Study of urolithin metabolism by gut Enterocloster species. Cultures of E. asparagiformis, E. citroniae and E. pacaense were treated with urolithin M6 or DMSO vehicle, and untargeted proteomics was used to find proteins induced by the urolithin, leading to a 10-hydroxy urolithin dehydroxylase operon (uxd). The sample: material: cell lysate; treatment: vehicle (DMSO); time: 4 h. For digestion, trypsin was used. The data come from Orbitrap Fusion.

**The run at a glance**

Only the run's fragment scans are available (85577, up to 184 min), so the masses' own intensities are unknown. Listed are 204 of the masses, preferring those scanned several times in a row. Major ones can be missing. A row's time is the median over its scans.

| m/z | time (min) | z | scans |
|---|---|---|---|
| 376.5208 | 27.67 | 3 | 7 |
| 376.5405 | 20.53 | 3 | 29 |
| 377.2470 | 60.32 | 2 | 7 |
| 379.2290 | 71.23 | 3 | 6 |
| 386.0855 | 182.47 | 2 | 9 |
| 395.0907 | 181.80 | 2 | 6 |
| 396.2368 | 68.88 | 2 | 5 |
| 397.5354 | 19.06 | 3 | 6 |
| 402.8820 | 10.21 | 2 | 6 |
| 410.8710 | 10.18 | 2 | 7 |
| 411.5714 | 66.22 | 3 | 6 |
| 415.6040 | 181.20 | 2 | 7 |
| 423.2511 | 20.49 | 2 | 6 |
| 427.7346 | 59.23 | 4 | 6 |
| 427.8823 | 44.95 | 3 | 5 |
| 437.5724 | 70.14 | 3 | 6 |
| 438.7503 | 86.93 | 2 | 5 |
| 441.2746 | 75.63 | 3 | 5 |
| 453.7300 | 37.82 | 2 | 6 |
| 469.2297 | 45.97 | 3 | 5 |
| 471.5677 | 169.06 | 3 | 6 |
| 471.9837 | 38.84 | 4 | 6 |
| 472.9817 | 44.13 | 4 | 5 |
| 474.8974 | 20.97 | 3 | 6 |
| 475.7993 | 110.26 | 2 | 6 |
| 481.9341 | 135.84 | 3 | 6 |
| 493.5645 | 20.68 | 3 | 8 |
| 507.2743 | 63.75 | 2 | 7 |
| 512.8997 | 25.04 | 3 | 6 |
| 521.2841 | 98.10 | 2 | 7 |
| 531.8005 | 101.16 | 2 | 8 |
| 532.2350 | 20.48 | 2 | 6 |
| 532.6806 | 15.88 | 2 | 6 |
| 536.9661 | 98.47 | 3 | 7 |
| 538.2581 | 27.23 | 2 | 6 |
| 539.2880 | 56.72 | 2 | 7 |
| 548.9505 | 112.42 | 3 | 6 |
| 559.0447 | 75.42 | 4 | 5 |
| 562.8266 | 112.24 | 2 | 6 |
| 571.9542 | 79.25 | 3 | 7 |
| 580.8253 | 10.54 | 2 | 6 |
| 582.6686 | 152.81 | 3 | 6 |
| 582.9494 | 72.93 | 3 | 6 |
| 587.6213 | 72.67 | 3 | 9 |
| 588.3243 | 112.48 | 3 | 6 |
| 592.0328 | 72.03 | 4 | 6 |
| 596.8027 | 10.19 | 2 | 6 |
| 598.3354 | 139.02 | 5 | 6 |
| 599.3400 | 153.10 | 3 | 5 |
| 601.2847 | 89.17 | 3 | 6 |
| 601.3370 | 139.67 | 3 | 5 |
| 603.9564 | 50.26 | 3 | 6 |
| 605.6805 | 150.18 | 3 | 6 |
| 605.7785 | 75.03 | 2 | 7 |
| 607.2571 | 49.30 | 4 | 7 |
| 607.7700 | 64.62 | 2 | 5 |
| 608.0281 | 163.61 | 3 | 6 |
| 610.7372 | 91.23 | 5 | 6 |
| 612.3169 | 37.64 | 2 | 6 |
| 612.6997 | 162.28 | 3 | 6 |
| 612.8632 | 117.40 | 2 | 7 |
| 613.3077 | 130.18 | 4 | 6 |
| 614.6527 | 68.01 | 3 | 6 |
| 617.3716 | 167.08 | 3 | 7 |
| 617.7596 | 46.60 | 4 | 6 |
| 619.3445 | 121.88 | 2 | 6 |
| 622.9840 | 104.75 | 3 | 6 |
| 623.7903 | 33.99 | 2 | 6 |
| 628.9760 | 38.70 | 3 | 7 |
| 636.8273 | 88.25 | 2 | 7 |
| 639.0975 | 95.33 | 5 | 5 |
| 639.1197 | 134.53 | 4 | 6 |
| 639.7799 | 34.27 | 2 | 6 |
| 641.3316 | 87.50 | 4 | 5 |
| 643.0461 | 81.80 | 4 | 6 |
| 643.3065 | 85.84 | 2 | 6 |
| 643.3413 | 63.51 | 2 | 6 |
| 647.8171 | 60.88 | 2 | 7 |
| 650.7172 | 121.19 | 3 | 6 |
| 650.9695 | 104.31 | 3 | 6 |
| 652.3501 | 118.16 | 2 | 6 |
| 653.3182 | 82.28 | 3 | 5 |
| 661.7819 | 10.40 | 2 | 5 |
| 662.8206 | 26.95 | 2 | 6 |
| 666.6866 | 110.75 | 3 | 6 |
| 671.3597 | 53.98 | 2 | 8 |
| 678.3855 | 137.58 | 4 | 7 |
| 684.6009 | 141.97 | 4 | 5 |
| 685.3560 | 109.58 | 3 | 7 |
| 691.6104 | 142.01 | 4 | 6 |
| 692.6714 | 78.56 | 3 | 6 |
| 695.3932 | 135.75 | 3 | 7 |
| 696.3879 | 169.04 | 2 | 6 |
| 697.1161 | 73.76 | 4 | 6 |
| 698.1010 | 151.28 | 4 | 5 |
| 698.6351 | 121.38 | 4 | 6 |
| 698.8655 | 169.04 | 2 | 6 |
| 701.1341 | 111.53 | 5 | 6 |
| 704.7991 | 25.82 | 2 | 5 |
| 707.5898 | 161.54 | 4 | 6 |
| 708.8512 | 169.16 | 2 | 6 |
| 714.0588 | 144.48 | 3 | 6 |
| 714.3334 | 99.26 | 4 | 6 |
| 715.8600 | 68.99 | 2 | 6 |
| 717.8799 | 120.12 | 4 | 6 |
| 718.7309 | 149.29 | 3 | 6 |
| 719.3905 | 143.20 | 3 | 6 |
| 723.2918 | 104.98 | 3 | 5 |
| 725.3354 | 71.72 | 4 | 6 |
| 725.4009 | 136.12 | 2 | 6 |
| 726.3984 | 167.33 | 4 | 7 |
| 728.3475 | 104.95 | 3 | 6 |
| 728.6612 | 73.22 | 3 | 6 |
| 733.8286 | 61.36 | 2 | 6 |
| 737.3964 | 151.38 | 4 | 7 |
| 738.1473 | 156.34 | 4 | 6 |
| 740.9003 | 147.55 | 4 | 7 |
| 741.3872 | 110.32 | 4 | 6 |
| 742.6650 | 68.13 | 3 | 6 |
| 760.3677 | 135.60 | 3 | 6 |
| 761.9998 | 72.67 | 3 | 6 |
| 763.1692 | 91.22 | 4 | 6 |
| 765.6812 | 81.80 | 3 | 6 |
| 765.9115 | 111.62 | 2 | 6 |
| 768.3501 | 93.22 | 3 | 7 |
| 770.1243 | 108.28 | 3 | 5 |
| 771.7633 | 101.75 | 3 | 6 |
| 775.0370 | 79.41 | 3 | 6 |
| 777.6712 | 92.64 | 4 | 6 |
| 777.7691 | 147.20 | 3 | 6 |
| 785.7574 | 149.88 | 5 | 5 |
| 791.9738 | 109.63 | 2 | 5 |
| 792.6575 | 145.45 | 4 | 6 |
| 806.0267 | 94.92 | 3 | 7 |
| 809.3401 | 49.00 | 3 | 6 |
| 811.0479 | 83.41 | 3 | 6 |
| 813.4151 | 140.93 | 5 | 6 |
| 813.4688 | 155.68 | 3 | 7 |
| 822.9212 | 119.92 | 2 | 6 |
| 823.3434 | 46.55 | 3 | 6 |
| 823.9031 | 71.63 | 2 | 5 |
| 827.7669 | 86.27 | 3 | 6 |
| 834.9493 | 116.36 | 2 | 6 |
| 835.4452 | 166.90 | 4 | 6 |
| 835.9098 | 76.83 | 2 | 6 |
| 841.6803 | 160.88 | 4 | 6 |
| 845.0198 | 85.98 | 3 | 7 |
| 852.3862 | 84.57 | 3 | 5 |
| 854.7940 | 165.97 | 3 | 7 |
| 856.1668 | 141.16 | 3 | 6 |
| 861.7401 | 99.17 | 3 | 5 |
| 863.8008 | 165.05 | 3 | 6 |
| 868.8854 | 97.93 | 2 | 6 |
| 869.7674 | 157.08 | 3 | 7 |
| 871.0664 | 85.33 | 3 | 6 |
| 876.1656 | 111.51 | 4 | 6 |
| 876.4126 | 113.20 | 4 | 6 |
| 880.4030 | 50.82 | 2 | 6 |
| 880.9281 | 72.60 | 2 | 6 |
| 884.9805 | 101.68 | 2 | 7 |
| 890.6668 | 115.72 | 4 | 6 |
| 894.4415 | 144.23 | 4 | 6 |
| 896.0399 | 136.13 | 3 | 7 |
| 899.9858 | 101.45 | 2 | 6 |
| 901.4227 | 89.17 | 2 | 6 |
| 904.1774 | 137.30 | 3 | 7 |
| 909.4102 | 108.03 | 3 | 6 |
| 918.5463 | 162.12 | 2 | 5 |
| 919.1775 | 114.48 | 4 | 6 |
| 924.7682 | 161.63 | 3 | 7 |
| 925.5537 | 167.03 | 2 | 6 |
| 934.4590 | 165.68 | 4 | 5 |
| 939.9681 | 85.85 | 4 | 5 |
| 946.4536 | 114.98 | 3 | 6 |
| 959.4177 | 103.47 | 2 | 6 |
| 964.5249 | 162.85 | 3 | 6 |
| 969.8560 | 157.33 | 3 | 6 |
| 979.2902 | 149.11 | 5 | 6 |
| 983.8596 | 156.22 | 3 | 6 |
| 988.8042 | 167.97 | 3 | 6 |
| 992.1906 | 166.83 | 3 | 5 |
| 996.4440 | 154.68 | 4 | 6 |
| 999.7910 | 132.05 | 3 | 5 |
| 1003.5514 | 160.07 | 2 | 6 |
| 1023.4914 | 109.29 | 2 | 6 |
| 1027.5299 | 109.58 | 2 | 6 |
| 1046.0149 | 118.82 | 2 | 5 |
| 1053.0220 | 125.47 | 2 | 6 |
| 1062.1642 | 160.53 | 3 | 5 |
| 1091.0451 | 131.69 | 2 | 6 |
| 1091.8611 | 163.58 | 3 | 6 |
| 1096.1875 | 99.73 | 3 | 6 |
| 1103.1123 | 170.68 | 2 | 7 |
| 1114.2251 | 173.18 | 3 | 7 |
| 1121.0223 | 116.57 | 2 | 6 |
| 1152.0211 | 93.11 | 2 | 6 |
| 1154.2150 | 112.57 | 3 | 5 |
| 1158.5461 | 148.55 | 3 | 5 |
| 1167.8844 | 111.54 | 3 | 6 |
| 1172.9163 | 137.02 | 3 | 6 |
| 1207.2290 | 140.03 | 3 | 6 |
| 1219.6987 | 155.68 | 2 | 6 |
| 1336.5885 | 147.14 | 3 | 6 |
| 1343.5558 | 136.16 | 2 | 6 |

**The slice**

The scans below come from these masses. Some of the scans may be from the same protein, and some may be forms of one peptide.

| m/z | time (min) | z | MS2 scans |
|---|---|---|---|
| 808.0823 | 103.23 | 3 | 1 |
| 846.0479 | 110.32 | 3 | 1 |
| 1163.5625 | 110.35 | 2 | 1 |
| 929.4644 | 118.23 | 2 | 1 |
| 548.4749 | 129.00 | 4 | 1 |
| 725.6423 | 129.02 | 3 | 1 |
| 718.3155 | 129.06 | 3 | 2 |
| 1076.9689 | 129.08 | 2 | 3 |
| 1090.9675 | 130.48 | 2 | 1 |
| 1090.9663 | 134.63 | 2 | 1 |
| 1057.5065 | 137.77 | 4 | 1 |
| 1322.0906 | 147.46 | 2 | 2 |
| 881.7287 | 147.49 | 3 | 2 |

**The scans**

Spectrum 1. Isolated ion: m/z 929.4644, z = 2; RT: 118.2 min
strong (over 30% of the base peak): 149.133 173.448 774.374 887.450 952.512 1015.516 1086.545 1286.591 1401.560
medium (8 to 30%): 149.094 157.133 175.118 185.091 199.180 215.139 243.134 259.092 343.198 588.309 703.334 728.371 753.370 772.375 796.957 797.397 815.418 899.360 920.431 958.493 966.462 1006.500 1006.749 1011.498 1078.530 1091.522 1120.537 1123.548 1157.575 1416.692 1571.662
Fragment ions: 1015.516 y10; 1086.545 y11; 774.374 y7; 887.450 y8; 1157.575 y12; 703.334 y6; 772.375 b7; 958.493 y9; 588.309 y5; 175.118 y1
Shortlist: {"LSEIEEAAGAIADEANVR": "confident, 98%"}

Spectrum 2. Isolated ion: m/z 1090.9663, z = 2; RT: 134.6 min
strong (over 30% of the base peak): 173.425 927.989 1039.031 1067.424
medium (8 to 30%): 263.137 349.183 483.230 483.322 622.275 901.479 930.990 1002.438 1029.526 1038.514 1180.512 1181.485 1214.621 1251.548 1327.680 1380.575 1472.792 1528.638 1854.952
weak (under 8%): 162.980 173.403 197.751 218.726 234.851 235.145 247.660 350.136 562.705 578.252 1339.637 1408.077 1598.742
Fragment ions: 1067.424 y11; 1180.512 y12; 1380.575 y14; 1251.548 y13; 622.275 y6; 349.183 y3; 263.137 b2; 235.145 a2
Shortlist: {"YVEDFFEALGSS(fo)ADSADSSR": "doubtful, 20%", "YVEDFFEALGS(fo)SADSADSSR": "doubtful, 20%", "none of these": "tentative, 60%"}

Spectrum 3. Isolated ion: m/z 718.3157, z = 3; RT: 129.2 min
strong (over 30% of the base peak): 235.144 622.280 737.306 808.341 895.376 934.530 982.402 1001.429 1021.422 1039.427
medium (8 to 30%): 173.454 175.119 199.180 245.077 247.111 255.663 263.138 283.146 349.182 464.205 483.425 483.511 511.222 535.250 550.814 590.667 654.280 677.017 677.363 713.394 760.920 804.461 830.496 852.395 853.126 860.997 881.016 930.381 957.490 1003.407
Fragment ions: 737.306 y7; 1039.427 y11; 235.144 a2; 808.341 y8; 622.280 y6; 895.376 y9; 1001.429 b8; 982.402 y10; 1021.422 y11-18; 349.182 y3; 930.381 b7; 535.250 y5; 464.205 y4; 263.138 b2; 245.077 ED internal; 654.280 b5; 175.119 y1; 511.222 y11-18^2
Shortlist: {"YVEDFFEALGSSADSADSSR": "confident, 99%"}

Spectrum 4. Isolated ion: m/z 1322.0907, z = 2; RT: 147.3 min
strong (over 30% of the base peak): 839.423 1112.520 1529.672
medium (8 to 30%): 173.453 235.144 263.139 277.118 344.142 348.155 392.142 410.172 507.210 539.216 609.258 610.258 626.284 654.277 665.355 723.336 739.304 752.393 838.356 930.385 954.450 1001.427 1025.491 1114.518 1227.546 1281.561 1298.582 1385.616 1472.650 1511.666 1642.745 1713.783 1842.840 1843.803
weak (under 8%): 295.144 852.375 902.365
Against scan 3, this peptide measures about 490.24 Da heavier. The peaks in common include that scan's b2, b5, b7 and b8. Shifted by that mass: scan 3's y1 to 665.355 (y5 here), y3 to 839.423 (y7 here), y4 to 954.450 (y8 here), y5 to 1025.491 (y9 here), y6 to 1112.520 (y10 here).
Fragment ions: 1529.672 y15; 839.423 y7; 1112.520 y10; 1472.650 y14; 1642.745 y16; 1385.616 y13; 235.144 a2; 954.450 y8; 1713.783 y17; 1298.582 y12; 1227.546 y11; 263.139 b2; 507.210 b4; 1114.518 b9; 1001.427 b8; 654.277 b5; 626.284 a5; 1025.491 y9; 1842.840 y18; 539.216 EDFF internal; 277.118 FE internal; 392.142 EDF internal; 1511.666 y15-18; 752.393 y6; 930.385 b7; 1281.561 y12-17; 348.155 FEA internal; 344.142 VED internal; 665.355 y5; 410.172 DFF internal; 295.144 FF internal
Shortlist: {"YVEDFFEALGSSADSADSSRFLTE": "confident, 99%"}

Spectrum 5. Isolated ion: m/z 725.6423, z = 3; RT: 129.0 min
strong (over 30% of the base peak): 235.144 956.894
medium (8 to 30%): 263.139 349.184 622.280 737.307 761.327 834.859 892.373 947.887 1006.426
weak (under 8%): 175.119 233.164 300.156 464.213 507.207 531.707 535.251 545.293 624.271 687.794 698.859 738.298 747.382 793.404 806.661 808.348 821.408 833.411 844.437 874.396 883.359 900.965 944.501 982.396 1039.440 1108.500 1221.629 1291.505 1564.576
Relative to scan 3, the neutral mass is about 21.98 Da heavier. The peaks in common include scan 3's y3, y4, y5, y6, y7, y8, y10 and y11.
Fragment ions: 956.894 y18^2; 235.144 a2; 892.373 y17^2; 834.859 y16^2; 947.887 y18-18^2; 622.280 y6; 1006.426 y19^2; 263.139 b2; 761.327 y15^2; 737.307 y7; 349.184 y3; 808.348 y8; 687.794 y14^2; 175.119 y1; 1039.440 y11; 535.251 y5; 464.213 y4; 982.396 y10; 507.207 b4; 883.359 y17-18^2
Shortlist: {"YVEDFFEALGSSADSADSSR and a sodium ion in place of a proton (+21.982 Da), position not fixed by the fragments": "fairly confident, 90%"}

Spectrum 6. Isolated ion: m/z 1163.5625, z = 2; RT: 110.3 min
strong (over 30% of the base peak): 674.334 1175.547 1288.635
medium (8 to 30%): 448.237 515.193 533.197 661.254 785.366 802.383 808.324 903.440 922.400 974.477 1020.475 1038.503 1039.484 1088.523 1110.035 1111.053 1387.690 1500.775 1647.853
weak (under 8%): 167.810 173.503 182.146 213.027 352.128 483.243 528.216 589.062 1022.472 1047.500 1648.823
Fragment ions: 674.334 y6; 1288.635 y12; 1175.547 y11; 1387.690 y13; 808.324 b7-18; 1088.523 y10; 903.440 y8; 802.383 y7; 1500.775 y14; 785.366 y7-17; 1020.475 b9-18; 661.254 b6-18; 533.197 b5-18; 1038.503 b9; 1647.853 y15; 922.400 b8-17; 448.237 y4; 974.477 y9
Shortlist: {"ENGSYQFLVLSNATQPEEATK": "confident, 99%"}

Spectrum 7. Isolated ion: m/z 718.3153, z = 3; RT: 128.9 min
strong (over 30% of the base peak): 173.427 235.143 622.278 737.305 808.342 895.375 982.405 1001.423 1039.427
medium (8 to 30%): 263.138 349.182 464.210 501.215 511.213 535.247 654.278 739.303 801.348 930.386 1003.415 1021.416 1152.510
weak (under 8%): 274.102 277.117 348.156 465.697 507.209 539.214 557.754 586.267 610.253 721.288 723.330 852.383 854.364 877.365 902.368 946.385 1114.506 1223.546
Same precursor as scan 3 and at about the same time. Recurring here: that scan's y4, y5, y6, y7, y8, y9, y10 and y11.
Fragment ions: 737.305 y7; 1039.427 y11; 622.278 y6; 808.342 y8; 235.143 a2; 895.375 y9; 1001.423 b8; 982.405 y10; 464.210 y4; 349.182 y3; 535.247 y5; 1021.416 y11-18; 930.386 b7; 263.138 b2; 654.278 b5; 1152.510 y12; 801.348 b6; 511.213 y11-18^2; 348.156 FEA internal; 1114.506 b9; 539.214 EDFF internal; 274.102 SAD internal; 277.117 FE internal; 507.209 b4; 877.365 y9-18; 1223.546 y13
Shortlist: {"YVEDFFEALGSSADSADSSR": "confident, 99%"}

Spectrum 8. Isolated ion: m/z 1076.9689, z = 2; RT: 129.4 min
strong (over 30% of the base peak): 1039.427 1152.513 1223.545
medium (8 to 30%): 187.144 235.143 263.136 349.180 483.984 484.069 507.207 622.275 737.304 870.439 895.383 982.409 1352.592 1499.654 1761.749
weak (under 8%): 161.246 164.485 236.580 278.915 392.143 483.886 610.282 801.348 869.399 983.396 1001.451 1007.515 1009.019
Same neutral mass as scan 7, at another charge. The peaks in common include scan 7's y3, y6, y7, y9, y10, y11, y12 and y13.
Fragment ions: 1039.427 y11; 1152.513 y12; 1223.545 y13; 982.409 y10; 1499.654 y15; 1352.592 y14; 622.275 y6; 737.304 y7; 235.143 a2; 895.383 y9; 263.136 b2; 507.207 b4; 1761.749 y17; 349.180 y3; 801.348 b6; 983.396 b8-18; 392.143 EDF internal
Shortlist: {"YVEDFFEALGSSADSADSSR": "confident, 99%"}

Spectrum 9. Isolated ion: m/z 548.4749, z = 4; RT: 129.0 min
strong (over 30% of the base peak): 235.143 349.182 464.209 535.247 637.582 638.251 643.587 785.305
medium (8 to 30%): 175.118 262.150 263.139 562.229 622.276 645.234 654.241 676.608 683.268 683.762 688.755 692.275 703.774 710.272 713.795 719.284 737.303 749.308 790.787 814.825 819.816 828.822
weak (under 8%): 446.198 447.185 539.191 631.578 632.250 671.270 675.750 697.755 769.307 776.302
Fragment ions: 464.209 y4; 349.182 y3; 235.143 a2; 535.247 y5; 622.276 y6; 263.139 b2; 175.118 y1; 262.150 y2; 446.198 y4-18; 539.191 y11^2; 769.307 y15^2; 447.185 y4-17
Shortlist: {"YVEDFFEALGSSADSADSSR and a calcium ion in place of two protons (+37.947 Da), position not fixed by the fragments": "tentative, 40%", "none of these": "tentative, 60%"}

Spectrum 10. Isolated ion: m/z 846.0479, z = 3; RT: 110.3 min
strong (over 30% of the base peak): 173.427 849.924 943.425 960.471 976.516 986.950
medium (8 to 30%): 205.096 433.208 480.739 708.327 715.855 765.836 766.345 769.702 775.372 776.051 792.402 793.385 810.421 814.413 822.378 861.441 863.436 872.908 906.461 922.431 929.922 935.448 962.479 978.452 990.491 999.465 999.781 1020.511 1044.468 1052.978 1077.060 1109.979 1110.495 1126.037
Fragment ions: 986.950 y17^2; 929.922 y16^2; 978.452 y17-17^2; 1109.979 y19^2; 822.378 y14^2; 872.908 y15^2; 433.208 b4; 861.441 y8; 205.096 b2; 708.327 y12^2; 765.836 y13^2; 990.491 y9
Shortlist: {"FGLDMNNTIDYDFEDAKQNSAK": "confident, 99%"}

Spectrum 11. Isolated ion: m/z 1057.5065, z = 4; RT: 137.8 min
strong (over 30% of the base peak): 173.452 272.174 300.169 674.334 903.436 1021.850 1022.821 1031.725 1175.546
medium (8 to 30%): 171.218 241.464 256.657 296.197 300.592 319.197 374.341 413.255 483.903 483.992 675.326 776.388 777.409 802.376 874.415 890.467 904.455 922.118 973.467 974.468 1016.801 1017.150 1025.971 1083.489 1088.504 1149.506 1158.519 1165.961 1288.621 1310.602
Fragment ions: 674.334 y6; 300.169 b2; 903.436 y8; 1175.546 y11; 272.174 a2; 1088.504 y10; 1288.621 y12; 974.468 y9; 1158.519 y11-17; 776.388 b6; 802.376 y7; 319.197 y3; 413.255 b3
Shortlist: {"LWIEYALSPDC[+58.0055]VDHAKEN[+0.9840]GSYQFLVLSNATQPEEATK isolated at M+1": "tentative, 45%", "LWIEYALSPDC[+58.0055]VDHAKENGSYQFLVLSNATQPEEATK isolated at M+2": "tentative, 40%", "none of these": "doubtful, 15%"}

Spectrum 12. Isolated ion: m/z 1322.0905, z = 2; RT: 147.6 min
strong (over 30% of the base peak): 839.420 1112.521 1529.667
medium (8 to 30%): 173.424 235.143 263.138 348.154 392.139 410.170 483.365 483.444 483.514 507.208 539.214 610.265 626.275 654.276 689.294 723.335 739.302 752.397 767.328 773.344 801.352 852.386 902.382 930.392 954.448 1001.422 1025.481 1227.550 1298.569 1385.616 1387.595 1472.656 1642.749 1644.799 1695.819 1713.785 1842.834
The same precursor as scan 4 and at about the same time. Shared peaks include that scan's y11, y12, y13, y14, y15, y16, y17 and y18.
Fragment ions: 1529.667 y15; 1112.521 y10; 839.420 y7; 1385.616 y13; 235.143 a2; 954.448 y8; 1001.422 b8; 1642.749 y16; 1472.656 y14; 263.138 b2; 1713.785 y17; 1227.550 y11; 1298.569 y12; 1842.834 y18; 654.276 b5; 930.392 b7; 507.208 b4; 773.344 a6; 1025.481 y9; 348.154 FEA internal; 752.397 y6; 410.170 DFF internal; 801.352 b6; 539.214 EDFF internal
Shortlist: {"YVEDFFEALGSSADSADSSRFLTE": "confident, 99%"}

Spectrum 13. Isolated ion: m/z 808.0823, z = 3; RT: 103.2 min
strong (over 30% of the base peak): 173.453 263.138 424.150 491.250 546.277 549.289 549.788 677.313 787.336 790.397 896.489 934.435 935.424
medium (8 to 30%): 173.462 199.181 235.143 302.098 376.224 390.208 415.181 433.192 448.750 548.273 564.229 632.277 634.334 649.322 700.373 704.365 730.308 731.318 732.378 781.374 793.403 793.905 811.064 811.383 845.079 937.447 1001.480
Fragment ions: none
Shortlist: unassigned

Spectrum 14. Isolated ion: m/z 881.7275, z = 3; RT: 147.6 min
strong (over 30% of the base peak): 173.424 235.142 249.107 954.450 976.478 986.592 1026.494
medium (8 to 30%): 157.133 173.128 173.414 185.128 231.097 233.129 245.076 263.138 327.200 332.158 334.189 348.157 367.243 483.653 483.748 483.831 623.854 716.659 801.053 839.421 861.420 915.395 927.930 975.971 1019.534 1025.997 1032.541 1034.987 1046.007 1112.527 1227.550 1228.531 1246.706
The same neutral mass as scan 12, in a different charge state and at about the same time. Recurring here: that scan's b2, y7, y8, y10 and y11.
Fragment ions: 249.107 y2; 954.450 y8; 235.142 a2; 1227.550 y11; 839.421 y7; 1112.527 y10; 263.138 b2; 231.097 y2-18; 348.157 FEA internal
Shortlist: {"YVEDFFEALGSSADSADSSRFLTE": "fairly confident, 90%"}

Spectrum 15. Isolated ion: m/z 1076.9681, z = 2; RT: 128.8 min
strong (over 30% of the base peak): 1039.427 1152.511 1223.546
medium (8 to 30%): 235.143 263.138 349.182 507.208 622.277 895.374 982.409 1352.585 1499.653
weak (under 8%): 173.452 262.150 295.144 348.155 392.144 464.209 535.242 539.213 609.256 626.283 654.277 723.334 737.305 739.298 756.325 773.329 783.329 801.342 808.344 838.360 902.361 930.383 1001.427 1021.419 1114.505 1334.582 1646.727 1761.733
The same precursor as scan 8. Shared peaks include scan 8's y7, y9, y10, y11, y12, y13, y14 and y15.
Fragment ions: 1039.427 y11; 1152.511 y12; 1223.546 y13; 982.409 y10; 1352.585 y14; 895.374 y9; 1499.653 y15; 622.277 y6; 235.143 a2; 349.182 y3; 507.208 b4; 263.138 b2; 737.305 y7; 808.344 y8; 1001.427 b8; 654.277 b5; 626.283 a5; 464.209 y4; 1021.419 y11-18; 930.383 b7; 801.342 b6; 539.213 EDFF internal; 348.155 FEA internal; 392.144 EDF internal; 1646.727 y16; 535.242 y5; 1334.582 y14-18; 1114.505 b9; 295.144 FF internal; 783.329 b6-18; 262.150 y2
Shortlist: {"YVEDFFEALGSSADSADSSR": "confident, 99%"}

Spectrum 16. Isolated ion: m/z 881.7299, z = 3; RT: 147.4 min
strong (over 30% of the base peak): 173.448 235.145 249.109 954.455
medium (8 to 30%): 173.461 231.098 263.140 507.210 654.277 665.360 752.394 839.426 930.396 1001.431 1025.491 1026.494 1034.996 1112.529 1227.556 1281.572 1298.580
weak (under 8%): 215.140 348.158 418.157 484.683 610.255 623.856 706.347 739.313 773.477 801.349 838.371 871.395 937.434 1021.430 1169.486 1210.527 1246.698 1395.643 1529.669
The same neutral mass as scan 4, in a different charge state and at about the same time. Shared peaks include scan 4's y6, y7, y8, y9, y10, y11, y12 and y15.
Fragment ions: 249.109 y2; 954.455 y8; 235.145 a2; 1227.556 y11; 839.426 y7; 1281.572 y12-17; 1026.494 y9 isotope; 1112.529 y10; 1025.491 y9; 263.140 b2; 1001.431 b8; 752.394 y6; 507.210 b4; 930.396 b7; 654.277 b5; 665.360 y5; 1298.580 y12; 231.098 y2-18; 215.140 LT internal; 801.349 b6; 1529.669 y15; 348.158 FEA internal; 937.434 y8-17; 1210.527 y11-17
Shortlist: {"YVEDFFEALGSSADSADSSRFLTE": "confident, 99%"}

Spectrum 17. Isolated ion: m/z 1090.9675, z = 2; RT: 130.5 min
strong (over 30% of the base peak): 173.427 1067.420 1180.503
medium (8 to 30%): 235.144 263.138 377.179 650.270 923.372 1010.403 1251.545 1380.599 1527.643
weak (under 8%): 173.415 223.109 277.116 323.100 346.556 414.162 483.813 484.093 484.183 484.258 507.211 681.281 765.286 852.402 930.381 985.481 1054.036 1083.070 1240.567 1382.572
Fragment ions: 1067.420 y11; 1180.503 y12; 1251.545 y13; 1010.403 y10; 650.270 y6; 923.372 y9; 235.144 a2; 1527.643 y15; 1380.599 y14; 263.138 b2; 377.179 y3; 507.211 b4; 277.116 FE internal; 1240.567 b11-18; 765.286 y7; 930.381 b7
Shortlist: {"YVEDFFEALGSSADSADS(fo)SR": "tentative, 45%", "YVEDFFEALGSSADSADSS(fo)R": "tentative, 45%", "none of these": "doubtful, 10%"}

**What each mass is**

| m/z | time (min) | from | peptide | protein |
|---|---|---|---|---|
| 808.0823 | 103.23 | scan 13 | unlabelled | - |
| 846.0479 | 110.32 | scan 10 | FGLDMNNTIDYDFEDAKQNSAK | Extracellular solute-binding protein (A0AA41FKY5) |
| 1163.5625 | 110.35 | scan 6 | ENGSYQFLVLSNATQPEEATK | Extracellular solute-binding protein (A0AA41FKY5) |
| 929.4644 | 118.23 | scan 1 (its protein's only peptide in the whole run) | LSEIEEAAGAIADEANVR | ATPase (A0A3E2V3N2) (rests on one peptide) |
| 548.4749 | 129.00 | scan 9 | YVEDFFEALGSSADSADSSR and a calcium ion in place of two protons (+37.947 Da), position not fixed by the fragments (only a guess) | Extracellular solute-binding protein (A0AA41FKY5), if the peptide is right |
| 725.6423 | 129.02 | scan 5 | YVEDFFEALGSSADSADSSR with a sodium ion in place of a proton (+21.982 Da) (unlocalised) | Extracellular solute-binding protein (A0AA41FKY5) |
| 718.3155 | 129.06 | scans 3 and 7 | YVEDFFEALGSSADSADSSR | Extracellular solute-binding protein (A0AA41FKY5) |
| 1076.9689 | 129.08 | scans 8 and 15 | YVEDFFEALGSSADSADSSR | Extracellular solute-binding protein (A0AA41FKY5) |
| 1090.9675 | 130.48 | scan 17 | YVEDFFEALGSSADSADS(fo)SR (site uncertain) | Extracellular solute-binding protein (A0AA41FKY5) |
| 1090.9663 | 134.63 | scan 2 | YVEDFFEALGSS(fo)ADSADSSR (only a guess) | Extracellular solute-binding protein (A0AA41FKY5), if the peptide is right |
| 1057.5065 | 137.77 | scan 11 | LWIEYALSPDC[+58.0055]VDHAKEN[+0.9840]GSYQFLVLSNATQPEEATK isolated at M+1 (uncertain) | Extracellular solute-binding protein (A0AA41FKY5) |
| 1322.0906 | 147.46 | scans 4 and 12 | YVEDFFEALGSSADSADSSRFLTE | Extracellular solute-binding protein (A0AA41FKY5) |
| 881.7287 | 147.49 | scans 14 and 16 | YVEDFFEALGSSADSADSSRFLTE | Extracellular solute-binding protein (A0AA41FKY5) |

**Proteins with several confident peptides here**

- Scans 3, 4, 5, 6, 7, 8, 10, 11, 12, 14, 15, 16 and 17: 5 peptides of Extracellular solute-binding protein (ABID13_003562, A0AA41FKY5, Enterocloster citroniae). These scans cover residues 316-398 of its 398 residues. Scans 2 and 9 may belong here too.